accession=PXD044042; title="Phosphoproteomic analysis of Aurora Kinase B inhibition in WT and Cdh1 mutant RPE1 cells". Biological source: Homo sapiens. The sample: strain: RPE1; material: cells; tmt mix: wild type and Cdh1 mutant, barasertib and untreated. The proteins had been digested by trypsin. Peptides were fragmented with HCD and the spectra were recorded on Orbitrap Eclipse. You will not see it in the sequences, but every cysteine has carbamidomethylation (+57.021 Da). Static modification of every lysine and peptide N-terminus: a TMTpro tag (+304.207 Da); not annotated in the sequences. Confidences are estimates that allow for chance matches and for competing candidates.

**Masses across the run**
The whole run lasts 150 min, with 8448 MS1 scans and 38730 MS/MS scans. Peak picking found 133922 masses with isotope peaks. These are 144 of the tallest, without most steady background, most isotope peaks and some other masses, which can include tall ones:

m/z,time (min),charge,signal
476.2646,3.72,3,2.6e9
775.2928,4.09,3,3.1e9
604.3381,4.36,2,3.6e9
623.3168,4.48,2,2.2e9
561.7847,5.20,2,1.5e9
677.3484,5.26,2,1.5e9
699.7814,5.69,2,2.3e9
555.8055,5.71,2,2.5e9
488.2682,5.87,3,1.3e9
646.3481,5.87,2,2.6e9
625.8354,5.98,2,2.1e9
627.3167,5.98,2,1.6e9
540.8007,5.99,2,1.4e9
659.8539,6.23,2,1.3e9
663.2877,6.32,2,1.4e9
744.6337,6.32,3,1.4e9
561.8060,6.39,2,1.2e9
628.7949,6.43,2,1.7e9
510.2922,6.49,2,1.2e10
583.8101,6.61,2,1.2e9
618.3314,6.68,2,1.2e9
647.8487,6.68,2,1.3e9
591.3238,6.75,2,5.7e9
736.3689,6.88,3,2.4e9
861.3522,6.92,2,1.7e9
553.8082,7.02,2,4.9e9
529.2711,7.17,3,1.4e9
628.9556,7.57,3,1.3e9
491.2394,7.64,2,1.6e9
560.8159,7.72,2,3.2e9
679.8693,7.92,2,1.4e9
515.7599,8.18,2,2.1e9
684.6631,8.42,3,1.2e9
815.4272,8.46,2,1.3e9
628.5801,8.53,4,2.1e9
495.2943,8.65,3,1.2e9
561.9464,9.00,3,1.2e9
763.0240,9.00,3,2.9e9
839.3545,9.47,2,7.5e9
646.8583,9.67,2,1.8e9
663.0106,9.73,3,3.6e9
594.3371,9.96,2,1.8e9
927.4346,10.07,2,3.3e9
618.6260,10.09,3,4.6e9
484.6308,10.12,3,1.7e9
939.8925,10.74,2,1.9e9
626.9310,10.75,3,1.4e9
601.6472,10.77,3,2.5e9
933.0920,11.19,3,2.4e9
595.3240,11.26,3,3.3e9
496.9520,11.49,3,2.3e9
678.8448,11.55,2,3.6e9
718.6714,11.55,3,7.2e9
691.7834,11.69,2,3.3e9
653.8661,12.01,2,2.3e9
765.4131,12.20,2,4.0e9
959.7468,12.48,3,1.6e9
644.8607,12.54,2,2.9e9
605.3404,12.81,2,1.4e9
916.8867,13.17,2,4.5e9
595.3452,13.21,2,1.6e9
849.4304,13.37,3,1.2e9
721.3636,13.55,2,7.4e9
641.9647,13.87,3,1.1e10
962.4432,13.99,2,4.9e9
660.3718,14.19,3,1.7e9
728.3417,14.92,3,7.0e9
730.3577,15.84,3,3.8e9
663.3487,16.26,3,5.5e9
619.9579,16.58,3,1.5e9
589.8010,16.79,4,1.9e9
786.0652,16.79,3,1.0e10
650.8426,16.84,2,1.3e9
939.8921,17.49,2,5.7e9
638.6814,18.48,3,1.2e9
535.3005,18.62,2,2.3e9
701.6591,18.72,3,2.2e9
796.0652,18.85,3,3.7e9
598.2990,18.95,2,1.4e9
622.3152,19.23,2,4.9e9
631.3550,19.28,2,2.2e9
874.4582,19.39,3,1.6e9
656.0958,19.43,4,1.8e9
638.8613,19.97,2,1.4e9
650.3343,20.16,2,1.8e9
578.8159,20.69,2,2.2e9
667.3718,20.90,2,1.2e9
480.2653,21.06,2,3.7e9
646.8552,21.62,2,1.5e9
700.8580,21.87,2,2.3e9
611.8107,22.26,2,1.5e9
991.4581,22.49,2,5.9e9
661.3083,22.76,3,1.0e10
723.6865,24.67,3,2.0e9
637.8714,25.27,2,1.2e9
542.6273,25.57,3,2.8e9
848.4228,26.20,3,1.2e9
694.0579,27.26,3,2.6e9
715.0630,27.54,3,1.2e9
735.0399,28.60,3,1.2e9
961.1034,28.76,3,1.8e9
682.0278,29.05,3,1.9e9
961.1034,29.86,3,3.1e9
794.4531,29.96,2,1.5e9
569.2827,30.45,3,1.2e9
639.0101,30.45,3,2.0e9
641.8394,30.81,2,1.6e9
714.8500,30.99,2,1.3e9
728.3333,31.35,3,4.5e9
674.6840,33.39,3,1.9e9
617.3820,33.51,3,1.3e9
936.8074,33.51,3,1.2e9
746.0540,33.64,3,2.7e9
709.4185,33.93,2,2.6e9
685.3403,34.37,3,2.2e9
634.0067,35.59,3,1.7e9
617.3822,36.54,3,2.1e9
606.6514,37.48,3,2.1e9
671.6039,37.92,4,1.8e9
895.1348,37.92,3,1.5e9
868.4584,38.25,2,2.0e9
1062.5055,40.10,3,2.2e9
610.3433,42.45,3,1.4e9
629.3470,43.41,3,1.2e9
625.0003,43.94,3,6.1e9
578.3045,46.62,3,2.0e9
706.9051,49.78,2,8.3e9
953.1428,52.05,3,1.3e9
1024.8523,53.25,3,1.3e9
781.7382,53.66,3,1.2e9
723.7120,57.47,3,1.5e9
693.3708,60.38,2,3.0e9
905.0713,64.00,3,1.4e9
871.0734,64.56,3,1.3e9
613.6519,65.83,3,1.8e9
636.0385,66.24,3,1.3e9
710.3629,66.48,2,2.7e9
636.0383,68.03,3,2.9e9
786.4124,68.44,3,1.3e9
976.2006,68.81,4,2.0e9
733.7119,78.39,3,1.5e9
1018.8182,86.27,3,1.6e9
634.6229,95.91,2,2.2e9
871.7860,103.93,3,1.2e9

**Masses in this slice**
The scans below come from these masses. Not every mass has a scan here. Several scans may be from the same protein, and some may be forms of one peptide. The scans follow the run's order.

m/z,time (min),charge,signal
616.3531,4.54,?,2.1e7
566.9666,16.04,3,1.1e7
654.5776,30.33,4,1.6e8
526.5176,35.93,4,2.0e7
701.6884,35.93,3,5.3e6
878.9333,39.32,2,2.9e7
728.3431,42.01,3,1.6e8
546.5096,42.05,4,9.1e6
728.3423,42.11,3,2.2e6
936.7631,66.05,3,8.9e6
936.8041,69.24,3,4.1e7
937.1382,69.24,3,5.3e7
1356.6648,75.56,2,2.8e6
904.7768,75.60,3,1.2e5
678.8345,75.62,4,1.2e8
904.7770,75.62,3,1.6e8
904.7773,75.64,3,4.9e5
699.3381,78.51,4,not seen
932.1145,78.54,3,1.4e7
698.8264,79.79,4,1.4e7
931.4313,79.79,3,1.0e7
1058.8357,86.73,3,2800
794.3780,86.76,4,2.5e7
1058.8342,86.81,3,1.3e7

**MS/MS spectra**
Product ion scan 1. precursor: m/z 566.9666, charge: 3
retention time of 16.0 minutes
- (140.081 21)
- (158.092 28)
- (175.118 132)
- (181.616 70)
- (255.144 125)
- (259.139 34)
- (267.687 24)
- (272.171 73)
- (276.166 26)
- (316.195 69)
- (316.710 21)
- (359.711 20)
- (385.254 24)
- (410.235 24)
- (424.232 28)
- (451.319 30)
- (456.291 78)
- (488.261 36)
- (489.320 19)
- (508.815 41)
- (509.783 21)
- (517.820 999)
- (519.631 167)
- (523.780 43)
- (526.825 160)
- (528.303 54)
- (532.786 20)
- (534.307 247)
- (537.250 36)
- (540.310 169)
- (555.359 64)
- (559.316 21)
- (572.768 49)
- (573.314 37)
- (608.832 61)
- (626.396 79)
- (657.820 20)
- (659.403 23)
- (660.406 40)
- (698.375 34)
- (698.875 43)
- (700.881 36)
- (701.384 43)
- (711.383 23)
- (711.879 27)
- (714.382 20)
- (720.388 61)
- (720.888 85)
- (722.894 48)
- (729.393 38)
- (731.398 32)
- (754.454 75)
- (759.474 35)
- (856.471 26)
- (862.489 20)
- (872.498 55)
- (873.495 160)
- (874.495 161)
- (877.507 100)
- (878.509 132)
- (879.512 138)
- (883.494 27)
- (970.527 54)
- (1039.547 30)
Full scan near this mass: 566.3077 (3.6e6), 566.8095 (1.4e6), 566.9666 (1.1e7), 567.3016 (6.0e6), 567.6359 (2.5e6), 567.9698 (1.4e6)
Best candidate: RTS[+79.9663]SEQAVALPR
Estimated probability: 80%
Alternatives: RT[+79.9663]SSEQAVALPR (15%)
The peaks do not settle the modification site.
Annotation for the leading candidate:
534.307 p-H3PO4³⁺
175.118 y1
255.144 y2-NH3
626.396 y6
456.291 y4
754.454 y7
272.171 y2
316.195 b3-H3PO4²⁺
555.359 y5
608.832 b9-H3PO4²⁺
970.527 y9
572.768 b7²⁺
523.780 b7-H3PO4²⁺
573.314 b8-H3PO4²⁺
537.250 b6²⁺
488.261 b6-H3PO4²⁺
1039.547 y10-H3PO4
424.232 b5-H3PO4²⁺
158.092 y1-NH3
883.494 y8
385.254 y3
657.820 b9²⁺
359.711 b4-H3PO4²⁺

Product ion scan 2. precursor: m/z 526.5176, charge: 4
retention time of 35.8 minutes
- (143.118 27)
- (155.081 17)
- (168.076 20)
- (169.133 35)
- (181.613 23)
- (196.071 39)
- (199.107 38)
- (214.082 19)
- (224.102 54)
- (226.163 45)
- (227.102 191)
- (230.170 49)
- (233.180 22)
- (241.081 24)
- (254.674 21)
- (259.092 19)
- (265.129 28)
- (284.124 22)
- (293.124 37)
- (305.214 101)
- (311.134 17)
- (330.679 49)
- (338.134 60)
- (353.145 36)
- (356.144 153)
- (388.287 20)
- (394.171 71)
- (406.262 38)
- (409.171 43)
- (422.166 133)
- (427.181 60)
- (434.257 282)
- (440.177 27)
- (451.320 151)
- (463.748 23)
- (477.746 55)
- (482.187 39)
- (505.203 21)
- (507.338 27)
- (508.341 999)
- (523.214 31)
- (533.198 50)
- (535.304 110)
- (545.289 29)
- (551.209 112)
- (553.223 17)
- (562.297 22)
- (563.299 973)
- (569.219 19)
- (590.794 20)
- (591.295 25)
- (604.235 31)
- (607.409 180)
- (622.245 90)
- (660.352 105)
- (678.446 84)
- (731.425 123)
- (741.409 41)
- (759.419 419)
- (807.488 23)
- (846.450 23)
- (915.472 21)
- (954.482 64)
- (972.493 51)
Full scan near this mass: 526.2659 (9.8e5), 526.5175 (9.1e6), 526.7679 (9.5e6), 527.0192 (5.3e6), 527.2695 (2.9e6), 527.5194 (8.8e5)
Best candidate: EEPVSS[+79.9663]GPEEAVGK
Estimated probability: 95%
Alternatives: none close
Annotation:
508.341 y2
563.299 b2
759.419 b4
434.257 b1
227.102 int(EP)
607.409 y3
356.144 int(PEE)
451.320 y1
731.425 a4
535.304 a2
660.352 b3
305.214 cleaved tag
678.446 y4
427.181 int(PEEA)
338.134 int(PEE-H2O)
972.493 b7-H3PO4
226.163 y1²⁺
741.409 b4-H2O
406.262 a1
199.107 int(EP-CO)
545.289 b2-H2O
241.081 int(EE-H2O)
807.488 y5
846.450 b5
284.124 int(GPE)
254.674 y2²⁺
915.472 b6-H3PO4
259.092 int(EE)
155.081 int(GP)

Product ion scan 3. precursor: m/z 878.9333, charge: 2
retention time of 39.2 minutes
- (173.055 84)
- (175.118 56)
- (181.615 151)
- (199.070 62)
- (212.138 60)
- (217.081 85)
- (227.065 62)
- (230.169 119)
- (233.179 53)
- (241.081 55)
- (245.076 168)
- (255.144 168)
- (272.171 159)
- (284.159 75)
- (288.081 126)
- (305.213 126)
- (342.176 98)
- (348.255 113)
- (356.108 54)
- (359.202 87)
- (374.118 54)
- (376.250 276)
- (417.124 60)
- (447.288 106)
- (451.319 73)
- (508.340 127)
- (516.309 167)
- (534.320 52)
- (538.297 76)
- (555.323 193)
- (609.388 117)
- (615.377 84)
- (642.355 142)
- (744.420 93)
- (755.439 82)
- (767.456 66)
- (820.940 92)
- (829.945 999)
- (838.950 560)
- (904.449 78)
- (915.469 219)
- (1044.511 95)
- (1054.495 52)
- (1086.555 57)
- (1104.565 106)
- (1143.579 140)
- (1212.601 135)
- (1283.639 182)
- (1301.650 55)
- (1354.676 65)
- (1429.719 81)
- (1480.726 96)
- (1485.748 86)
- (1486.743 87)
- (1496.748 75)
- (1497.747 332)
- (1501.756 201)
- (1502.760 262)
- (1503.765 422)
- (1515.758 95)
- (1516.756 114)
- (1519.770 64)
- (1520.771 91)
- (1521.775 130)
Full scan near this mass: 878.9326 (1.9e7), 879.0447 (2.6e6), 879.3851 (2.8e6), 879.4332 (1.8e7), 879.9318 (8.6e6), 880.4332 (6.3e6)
Best candidate: AAS[+79.9663]VECISPVSPR
Estimated probability: 99%
Alternatives: none close
Annotation:
829.945 p-H3PO4²⁺
376.250 b1
915.469 y8
555.323 y5
1283.639 y12-H3PO4
255.144 y2-NH3
516.309 b3-H3PO4
272.171 y2
642.355 y6
1143.579 y10
1212.601 y11-H3PO4
305.213 cleaved tag
348.255 a1
1104.565 b8-H3PO4
447.288 b2
342.176 y3-NH3
1044.511 y9
744.420 b5-H3PO4
359.202 y3
615.377 b4-H3PO4
755.439 y7
904.449 b6-H3PO4
538.297 y5-NH3
284.159 int(SPV)
175.118 y1

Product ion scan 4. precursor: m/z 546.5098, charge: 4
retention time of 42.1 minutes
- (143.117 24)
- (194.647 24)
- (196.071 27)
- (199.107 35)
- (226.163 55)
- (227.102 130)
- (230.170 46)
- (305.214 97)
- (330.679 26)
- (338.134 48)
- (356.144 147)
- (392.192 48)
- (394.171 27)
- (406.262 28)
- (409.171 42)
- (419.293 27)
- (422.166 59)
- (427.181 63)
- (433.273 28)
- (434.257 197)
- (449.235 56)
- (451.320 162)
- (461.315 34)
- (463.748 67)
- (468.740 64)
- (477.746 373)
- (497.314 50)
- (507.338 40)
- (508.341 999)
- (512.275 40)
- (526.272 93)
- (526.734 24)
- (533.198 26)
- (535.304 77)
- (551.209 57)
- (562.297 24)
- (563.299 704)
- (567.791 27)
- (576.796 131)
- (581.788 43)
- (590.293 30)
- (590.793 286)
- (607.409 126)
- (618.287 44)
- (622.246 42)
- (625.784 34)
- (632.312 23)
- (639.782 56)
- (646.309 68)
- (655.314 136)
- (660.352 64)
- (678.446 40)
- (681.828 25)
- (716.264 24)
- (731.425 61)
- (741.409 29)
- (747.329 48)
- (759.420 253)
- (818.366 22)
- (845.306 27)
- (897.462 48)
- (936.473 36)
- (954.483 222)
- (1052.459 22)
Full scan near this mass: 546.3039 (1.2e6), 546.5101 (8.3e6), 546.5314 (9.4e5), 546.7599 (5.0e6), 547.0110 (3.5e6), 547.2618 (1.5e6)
Against scan 2, this peptide measures about 79.97 Da heavier. Recurring here: that scan's b2, b3, b4, y1, y1²⁺, y2, y3 and y4.
Best candidate: EEPVS[+79.9663]S[+79.9663]GPEEAVGK
Estimated probability: 99%
Alternatives: none close
Annotation:
508.341 y2
563.299 b2
759.420 b4
434.257 b1
451.320 y1
356.144 int(PEE)
227.102 int(EP)
607.409 y3
305.214 cleaved tag
535.304 a2
660.352 b3
427.181 int(PEEA)
731.425 a4
226.163 y1²⁺
338.134 int(PEE-H2O)
678.446 y4
199.107 int(EP-CO)
741.409 b4-H2O
406.262 a1
1052.459 b7-H3PO4

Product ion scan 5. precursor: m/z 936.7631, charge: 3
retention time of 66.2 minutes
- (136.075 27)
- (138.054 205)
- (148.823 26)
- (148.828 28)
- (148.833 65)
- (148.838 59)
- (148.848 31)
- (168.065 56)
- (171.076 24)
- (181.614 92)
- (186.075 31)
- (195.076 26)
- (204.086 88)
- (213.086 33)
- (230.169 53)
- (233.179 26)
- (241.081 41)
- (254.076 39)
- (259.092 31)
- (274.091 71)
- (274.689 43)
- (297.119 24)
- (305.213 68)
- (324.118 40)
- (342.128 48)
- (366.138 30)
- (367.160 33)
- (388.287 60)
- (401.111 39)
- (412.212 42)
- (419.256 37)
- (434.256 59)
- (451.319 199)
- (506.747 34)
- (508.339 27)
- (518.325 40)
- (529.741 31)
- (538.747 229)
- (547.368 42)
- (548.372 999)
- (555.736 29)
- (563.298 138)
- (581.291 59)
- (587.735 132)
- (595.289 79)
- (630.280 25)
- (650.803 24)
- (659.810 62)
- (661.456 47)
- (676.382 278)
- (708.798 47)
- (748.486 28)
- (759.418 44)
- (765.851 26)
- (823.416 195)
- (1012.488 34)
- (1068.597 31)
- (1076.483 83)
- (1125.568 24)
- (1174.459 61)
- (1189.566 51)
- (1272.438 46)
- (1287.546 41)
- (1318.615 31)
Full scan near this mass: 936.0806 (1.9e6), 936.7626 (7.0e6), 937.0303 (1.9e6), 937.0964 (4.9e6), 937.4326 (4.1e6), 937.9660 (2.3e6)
Best candidate: EELM[+15.9949]S[+79.9663]S[+79.9663]DLEETAGSTSIPK
Estimated probability: 99%
Alternatives: none close
Annotation:
548.372 y2
676.382 b3
451.319 y1
823.416 b4
563.298 b2
305.213 cleaved tag
1174.459 b7-H3PO4
434.256 b1
661.456 y3
1272.438 b7
759.418 b4-CH4SO
274.689 y2²⁺
1287.546 b8-H3PO4
241.081 int(EE-H2O)
259.092 int(EE)
748.486 y4

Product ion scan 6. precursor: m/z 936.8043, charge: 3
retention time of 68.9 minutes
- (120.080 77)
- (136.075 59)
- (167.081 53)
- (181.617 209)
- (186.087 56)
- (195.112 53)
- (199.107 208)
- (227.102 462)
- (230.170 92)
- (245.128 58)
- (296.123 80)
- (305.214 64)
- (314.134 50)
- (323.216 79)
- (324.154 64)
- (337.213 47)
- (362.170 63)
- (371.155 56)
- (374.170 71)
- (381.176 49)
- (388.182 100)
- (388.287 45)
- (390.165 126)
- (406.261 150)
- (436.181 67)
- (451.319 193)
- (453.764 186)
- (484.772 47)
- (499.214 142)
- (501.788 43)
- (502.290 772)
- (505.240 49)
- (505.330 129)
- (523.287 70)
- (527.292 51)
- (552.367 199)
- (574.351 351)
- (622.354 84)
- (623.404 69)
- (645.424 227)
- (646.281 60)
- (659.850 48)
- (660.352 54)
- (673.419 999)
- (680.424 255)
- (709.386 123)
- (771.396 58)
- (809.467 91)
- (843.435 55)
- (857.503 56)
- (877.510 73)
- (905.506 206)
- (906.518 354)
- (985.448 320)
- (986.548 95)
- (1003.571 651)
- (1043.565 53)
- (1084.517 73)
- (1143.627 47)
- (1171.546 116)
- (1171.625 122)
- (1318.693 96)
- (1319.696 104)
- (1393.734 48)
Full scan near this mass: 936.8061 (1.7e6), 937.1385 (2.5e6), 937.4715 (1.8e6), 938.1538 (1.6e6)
Best candidate: TVS[+79.9663]VPSEGQFPEYPPEGATK
Estimated probability: 99%
Alternatives: none close
Annotation:
673.419 b4-H3PO4
502.290 y7²⁺
1003.571 y7
227.102 int(PE)
906.518 y6
574.351 b3-H3PO4
680.424 y4
199.107 int(PE-CO)
552.367 y2
451.319 y1
453.764 y6²⁺
406.261 b1
499.214 int(PSEGQ)
505.330 b2
390.165 int(PEY)
1171.625 b9-H3PO4
1319.696 b10-H3PO4 isotope
1318.693 b10-H3PO4
986.548 b7-H3PO4
809.467 y5
296.123 int(PSE-H2O)
120.080 imm(F)
1084.517 b7
374.170 int(FPE)
623.404 y3
324.154 int(PPE)
305.214 cleaved tag
646.281 int(PSEGQF)
136.075 imm(Y)
771.396 b4
245.128 int(FP)
371.155 int(PSEG)
857.503 b6-H3PO4
186.087 int(GQ)
1043.565 b8-H3PO4
195.112 int(PP)
314.134 int(PSE)
381.176 int(PPEG)

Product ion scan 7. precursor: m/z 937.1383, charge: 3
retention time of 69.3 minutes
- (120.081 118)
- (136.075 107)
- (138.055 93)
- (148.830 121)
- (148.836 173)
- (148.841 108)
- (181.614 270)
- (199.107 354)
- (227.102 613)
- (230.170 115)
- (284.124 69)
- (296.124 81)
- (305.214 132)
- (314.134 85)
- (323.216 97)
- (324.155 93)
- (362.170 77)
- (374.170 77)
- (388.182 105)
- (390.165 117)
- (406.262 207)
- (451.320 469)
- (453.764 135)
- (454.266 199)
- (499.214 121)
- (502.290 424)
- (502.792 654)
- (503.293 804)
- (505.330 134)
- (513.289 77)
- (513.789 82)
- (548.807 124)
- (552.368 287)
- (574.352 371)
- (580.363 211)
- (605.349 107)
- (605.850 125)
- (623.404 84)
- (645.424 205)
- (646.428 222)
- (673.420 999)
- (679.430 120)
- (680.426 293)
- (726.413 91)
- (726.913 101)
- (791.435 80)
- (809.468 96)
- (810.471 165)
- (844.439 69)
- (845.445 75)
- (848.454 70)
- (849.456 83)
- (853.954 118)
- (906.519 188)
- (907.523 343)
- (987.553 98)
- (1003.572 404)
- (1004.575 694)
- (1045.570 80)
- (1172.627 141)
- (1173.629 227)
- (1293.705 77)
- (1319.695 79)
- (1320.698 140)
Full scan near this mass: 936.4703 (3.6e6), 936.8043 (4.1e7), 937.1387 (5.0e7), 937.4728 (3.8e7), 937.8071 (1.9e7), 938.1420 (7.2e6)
Best candidate: TVS[+79.9663]VPSEGQFPEYPPEGATK with an M+1 precursor
Estimated probability: 95%
Alternatives: none close
Annotation:
673.420 b4-H3PO4
503.293 y7²⁺ 2nd isotope
1004.575 y7 isotope
502.792 y7²⁺ isotope
451.320 y1
502.290 y7²⁺
1003.572 y7
574.352 b3-H3PO4
907.523 y6 isotope
680.426 y4
552.368 y2
406.262 b1
454.266 y6²⁺ isotope
906.519 y6
810.471 y5 isotope
453.764 y6²⁺
505.330 b2
305.214 cleaved tag
499.214 int(PSEGQ)
120.081 imm(F)
390.165 int(PEY)
136.075 imm(Y)
809.468 y5
324.155 int(PPE)
314.134 int(PSE)
623.404 y3
296.124 int(PSE-H2O)
374.170 int(FPE)
284.124 int(PEG)

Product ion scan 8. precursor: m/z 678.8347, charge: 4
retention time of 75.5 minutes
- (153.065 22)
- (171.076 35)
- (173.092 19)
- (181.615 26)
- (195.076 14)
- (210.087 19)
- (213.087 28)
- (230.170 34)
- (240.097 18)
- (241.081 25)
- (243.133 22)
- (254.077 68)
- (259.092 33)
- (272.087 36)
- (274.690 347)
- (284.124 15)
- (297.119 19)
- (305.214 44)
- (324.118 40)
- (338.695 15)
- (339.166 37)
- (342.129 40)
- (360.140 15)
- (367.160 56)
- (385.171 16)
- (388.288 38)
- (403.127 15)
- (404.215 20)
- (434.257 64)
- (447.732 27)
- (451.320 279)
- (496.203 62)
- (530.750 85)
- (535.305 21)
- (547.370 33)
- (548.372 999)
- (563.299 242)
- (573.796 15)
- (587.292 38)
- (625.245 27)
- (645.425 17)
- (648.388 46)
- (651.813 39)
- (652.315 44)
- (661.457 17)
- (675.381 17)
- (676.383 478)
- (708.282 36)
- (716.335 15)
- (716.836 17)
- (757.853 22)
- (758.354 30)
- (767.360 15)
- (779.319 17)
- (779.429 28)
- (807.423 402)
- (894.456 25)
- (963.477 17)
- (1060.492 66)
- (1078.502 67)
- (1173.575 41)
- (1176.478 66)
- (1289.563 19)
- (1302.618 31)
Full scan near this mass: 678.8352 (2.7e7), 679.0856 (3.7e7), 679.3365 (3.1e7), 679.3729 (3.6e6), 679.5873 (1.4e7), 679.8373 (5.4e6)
Compared with scan 5, this peptide measures about 95.96 Da lighter. Recurring here: that scan's b1, b2, b3, y1, y2, y2²⁺ and y3. Shifted by that mass: scan 5's b7 to 1176.478.
Best candidate: EELMSS[+79.9663]DLEETAGSTSIPK
Estimated probability: 95%
Alternatives: none close
Annotation:
548.372 y2
676.383 b3
807.423 b4
274.690 y2²⁺
451.320 y1
563.299 b2
1078.502 b7-H3PO4
1176.478 b7
434.257 b1
648.388 a3
305.214 cleaved tag
342.129 int(EET-H2O)
259.092 int(EE)
779.429 a4
241.081 int(EE-H2O)
894.456 b5
243.133 int(EL)
535.305 a2
1289.563 b8
173.092 int(TA)
963.477 b6-H3PO4
661.457 y3
360.140 int(EET)

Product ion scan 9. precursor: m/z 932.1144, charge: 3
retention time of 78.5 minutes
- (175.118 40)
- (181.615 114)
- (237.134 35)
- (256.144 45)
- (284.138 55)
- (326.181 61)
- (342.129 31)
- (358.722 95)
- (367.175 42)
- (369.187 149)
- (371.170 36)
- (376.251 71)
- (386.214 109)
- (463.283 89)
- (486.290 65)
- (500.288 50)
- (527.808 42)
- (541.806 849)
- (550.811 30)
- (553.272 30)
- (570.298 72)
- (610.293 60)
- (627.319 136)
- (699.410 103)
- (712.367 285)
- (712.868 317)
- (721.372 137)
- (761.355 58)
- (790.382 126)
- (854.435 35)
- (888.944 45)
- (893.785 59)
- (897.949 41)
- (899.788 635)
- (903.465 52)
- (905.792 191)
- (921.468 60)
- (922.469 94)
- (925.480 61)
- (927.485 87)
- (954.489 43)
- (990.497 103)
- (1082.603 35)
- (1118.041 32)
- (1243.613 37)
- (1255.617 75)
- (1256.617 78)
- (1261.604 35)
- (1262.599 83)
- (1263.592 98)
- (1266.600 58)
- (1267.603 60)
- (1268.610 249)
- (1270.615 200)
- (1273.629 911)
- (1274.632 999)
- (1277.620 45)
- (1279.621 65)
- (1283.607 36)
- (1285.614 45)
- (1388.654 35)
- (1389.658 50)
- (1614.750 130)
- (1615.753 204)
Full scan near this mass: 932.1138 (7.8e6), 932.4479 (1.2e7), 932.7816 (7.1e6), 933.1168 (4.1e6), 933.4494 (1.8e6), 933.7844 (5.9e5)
Best candidate: ASPRPWT[+79.9663]PEDPWSLYGPSPGGR
Estimated probability: 99%
Alternatives: none close
Annotation:
1274.632 y12 isotope
1273.629 y12
541.806 b7-H3PO4²⁺
712.868 b10-H3PO4²⁺ isotope
712.367 b10-H3PO4²⁺
1615.753 y15 isotope
369.187 y4-NH3
627.319 y7
1614.750 y15
790.382 y8
386.214 y4
990.497 y10
699.410 b4-NH3
358.722 b4²⁺
463.283 b2
1256.617 y12-H2O isotope
1255.617 y12-H2O
570.298 y6
376.251 b1
610.293 y7-NH3
761.355 b10²⁺
284.138 int(PW)
903.465 y9
1389.658 b9-NH3
500.288 b6²⁺
256.144 int(PW-CO)
175.118 y1
371.170 int(PWS)
1082.603 b7-H3PO4
1388.654 y13
342.129 int(PED)
553.272 y6-NH3

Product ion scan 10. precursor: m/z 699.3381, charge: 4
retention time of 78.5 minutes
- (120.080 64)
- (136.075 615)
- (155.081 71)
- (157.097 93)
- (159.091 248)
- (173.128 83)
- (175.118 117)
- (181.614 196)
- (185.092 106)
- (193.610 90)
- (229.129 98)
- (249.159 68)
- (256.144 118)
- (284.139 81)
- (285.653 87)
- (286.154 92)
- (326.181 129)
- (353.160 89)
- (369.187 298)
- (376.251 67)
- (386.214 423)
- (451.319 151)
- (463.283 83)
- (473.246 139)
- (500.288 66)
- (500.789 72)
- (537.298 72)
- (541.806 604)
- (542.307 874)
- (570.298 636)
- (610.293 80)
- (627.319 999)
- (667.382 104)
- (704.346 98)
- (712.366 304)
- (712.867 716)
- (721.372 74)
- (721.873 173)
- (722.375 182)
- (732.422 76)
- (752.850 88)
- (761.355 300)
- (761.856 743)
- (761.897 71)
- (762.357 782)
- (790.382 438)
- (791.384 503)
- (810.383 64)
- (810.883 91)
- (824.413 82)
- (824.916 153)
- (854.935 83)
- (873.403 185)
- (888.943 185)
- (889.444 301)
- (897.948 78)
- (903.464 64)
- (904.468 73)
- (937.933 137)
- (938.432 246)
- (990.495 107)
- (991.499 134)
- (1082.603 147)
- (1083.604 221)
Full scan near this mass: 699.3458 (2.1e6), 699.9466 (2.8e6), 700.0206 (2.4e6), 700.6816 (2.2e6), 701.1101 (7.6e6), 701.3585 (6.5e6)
The same neutral mass as scan 9, in a different charge state and at about the same time. Shared peaks include that scan's b10²⁺, y1, y4, y6, y7, y8, y9 and y10.
Best candidate: ASPRPWT[+79.9663]PEDPWSLYGPSPGGR
Estimated probability: 98%
Alternatives: none close
Annotation:
627.319 y7
570.298 y6
136.075 imm(Y)
541.806 b7-H3PO4²⁺
790.382 y8
386.214 y4
712.366 b10-H3PO4²⁺
761.355 b10²⁺
369.187 y4-NH3
159.091 imm(W)
1082.603 b7-H3PO4
473.246 y5
256.144 int(PW-CO)
175.118 y1
990.495 y10
185.092 int(SP)
157.097 int(SP-CO)
193.610 y4²⁺
285.653 y6²⁺
463.283 b2
284.139 int(PW)
610.293 y7-NH3
904.468 y9 isotope
500.789 b6²⁺ isotope
155.081 int(GP)
376.251 b1
500.288 b6²⁺
903.464 y9

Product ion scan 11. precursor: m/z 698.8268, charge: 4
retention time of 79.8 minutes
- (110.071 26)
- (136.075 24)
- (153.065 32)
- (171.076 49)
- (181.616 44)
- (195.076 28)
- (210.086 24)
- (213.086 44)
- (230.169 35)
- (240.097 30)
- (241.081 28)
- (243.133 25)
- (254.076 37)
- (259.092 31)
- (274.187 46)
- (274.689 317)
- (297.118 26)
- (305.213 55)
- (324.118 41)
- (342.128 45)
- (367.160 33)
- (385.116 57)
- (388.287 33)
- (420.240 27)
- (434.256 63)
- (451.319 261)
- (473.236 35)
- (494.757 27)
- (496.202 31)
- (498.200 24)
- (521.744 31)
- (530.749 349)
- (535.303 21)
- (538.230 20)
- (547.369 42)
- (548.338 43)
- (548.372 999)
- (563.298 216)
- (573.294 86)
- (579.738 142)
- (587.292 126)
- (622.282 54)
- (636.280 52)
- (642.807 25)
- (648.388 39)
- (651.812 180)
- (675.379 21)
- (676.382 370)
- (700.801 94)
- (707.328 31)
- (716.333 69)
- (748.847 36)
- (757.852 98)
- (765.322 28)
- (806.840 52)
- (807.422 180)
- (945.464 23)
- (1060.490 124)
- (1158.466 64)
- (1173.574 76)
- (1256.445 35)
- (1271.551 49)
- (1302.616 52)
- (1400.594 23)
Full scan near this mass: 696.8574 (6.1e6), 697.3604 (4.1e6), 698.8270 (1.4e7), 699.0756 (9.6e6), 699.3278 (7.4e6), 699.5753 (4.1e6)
Compared with scan 8, the neutral mass is about 79.97 Da heavier. Recurring here: that scan's b1, b2, b3, b4, y1, y2 and y2²⁺. Moved by the same mass: that scan's b7 to 1256.445.
Best candidate: EELMS[+79.9663]S[+79.9663]DLEETAGSTSIPK
Estimated probability: 99%
Alternatives: none close
Annotation:
548.372 y2
676.382 b3
274.689 y2²⁺
451.319 y1
563.298 b2
807.422 b4
1158.466 b7-H3PO4
434.256 b1
305.213 cleaved tag
1271.551 b8-H3PO4
648.388 a3
1256.445 b7
259.092 int(EE)
241.081 int(EE-H2O)
243.133 int(EL)
1400.594 b9-H3PO4
535.303 a2

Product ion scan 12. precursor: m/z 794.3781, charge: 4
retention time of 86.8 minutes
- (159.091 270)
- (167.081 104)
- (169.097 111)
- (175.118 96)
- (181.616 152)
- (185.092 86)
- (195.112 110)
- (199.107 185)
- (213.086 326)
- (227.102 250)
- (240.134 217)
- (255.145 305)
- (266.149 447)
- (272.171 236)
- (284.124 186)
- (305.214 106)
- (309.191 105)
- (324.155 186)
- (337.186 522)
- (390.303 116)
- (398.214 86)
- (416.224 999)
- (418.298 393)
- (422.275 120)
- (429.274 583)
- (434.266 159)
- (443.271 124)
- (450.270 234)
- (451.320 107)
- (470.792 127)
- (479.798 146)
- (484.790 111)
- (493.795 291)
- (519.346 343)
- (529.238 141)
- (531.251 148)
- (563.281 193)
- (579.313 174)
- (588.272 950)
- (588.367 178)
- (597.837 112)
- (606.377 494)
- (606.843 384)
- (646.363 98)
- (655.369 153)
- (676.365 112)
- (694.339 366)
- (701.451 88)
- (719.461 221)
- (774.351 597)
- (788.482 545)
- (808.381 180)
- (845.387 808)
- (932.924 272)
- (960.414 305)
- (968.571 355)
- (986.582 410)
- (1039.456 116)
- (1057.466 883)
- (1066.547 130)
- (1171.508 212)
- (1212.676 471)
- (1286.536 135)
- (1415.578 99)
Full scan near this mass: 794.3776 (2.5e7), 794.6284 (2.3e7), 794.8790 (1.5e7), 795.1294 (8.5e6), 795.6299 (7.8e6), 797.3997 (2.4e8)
Best candidate: ITSIS[+79.9663]PTPEPPAALEDNPDAWGDGSPR
Estimated probability: 99%
Alternatives: none close
Annotation:
416.224 y4
588.272 y6
1057.466 y10
845.387 y8
774.351 y7
788.482 b5-H3PO4
337.186 int(PPAA)
606.377 b3
1212.676 b9-H3PO4
266.149 int(PPA)
986.582 b7-H3PO4
418.298 b1
519.346 b2
213.086 int(PD)
255.145 y2-NH3
960.414 y9
932.924 y18²⁺
159.091 imm(W)
227.102 int(PE)
272.171 y2
450.270 int(PPAAL)
719.461 b4
240.134 int(PAA)
1171.508 y11
563.281 int(PEPPAA)
284.124 int(PDA)
324.155 int(PEP)
199.107 int(PT)
588.367 b3-H2O
579.313 int(PPAALE)
531.251 y5
529.238 y10²⁺
1286.536 y12
1066.547 b7-H2O
1039.456 y10-H2O
390.303 a1
169.097 int(PA)
195.112 int(PP)
305.214 cleaved tag
167.081 int(SP-H2O)
1415.578 y13
175.118 y1
701.451 b4-H2O
398.214 y4-H2O
185.092 int(SP)

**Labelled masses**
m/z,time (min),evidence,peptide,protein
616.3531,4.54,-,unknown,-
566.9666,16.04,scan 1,RTS[+79.9663]SEQAVALPR (site uncertain),NFATC4
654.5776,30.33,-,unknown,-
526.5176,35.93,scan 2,EEPVSS[+79.9663]GPEEAVGK,NOP56
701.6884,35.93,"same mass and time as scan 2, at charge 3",EEPVSS[+79.9663]GPEEAVGK,NOP56
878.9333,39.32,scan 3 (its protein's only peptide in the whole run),AAS[+79.9663]VECISPVSPR,SHC3 (rests on one peptide)
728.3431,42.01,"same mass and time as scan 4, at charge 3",EEPVS[+79.9663]S[+79.9663]GPEEAVGK,NOP56
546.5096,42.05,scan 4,EEPVS[+79.9663]S[+79.9663]GPEEAVGK,NOP56
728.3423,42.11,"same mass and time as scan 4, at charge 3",EEPVS[+79.9663]S[+79.9663]GPEEAVGK,NOP56
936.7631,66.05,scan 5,EELM[+15.9949]S[+79.9663]S[+79.9663]DLEETAGSTSIPK,NOP56
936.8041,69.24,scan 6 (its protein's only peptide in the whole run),TVS[+79.9663]VPSEGQFPEYPPEGATK,RASAL2 (rests on one peptide)
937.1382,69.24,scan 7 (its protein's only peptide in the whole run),TVS[+79.9663]VPSEGQFPEYPPEGATK with an M+1 precursor,RASAL2 (rests on one peptide)
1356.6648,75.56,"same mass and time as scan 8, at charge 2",EELMSS[+79.9663]DLEETAGSTSIPK,NOP56
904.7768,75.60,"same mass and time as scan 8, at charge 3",EELMSS[+79.9663]DLEETAGSTSIPK,NOP56
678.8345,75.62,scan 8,EELMSS[+79.9663]DLEETAGSTSIPK,NOP56
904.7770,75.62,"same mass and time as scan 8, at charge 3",EELMSS[+79.9663]DLEETAGSTSIPK,NOP56
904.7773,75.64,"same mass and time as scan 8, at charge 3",EELMSS[+79.9663]DLEETAGSTSIPK,NOP56
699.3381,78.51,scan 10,ASPRPWT[+79.9663]PEDPWSLYGPSPGGR,NFATC4
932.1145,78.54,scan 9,ASPRPWT[+79.9663]PEDPWSLYGPSPGGR,NFATC4
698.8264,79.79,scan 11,EELMS[+79.9663]S[+79.9663]DLEETAGSTSIPK,NOP56
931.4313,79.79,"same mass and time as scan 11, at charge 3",EELMS[+79.9663]S[+79.9663]DLEETAGSTSIPK,NOP56
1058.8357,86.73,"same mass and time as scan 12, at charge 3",ITSIS[+79.9663]PTPEPPAALEDNPDAWGDGSPR,NFATC4
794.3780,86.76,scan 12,ITSIS[+79.9663]PTPEPPAALEDNPDAWGDGSPR,NFATC4
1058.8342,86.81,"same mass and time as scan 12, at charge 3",ITSIS[+79.9663]PTPEPPAALEDNPDAWGDGSPR,NFATC4

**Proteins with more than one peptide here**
- Scans 1, 9, 10 and 12: 3 peptides of Nuclear factor of activated T-cells, cytoplasmic 4 (NFATC4, Q14934). These scans cover residues 118-144, 220-241 and 332-343 of its 902 residues.
- Scans 2, 4, 5, 8 and 11: 2 peptides of Nucleolar protein 56 (NOP56, O00567). These scans cover residues 515-533 and 565-578 of its 594 residues.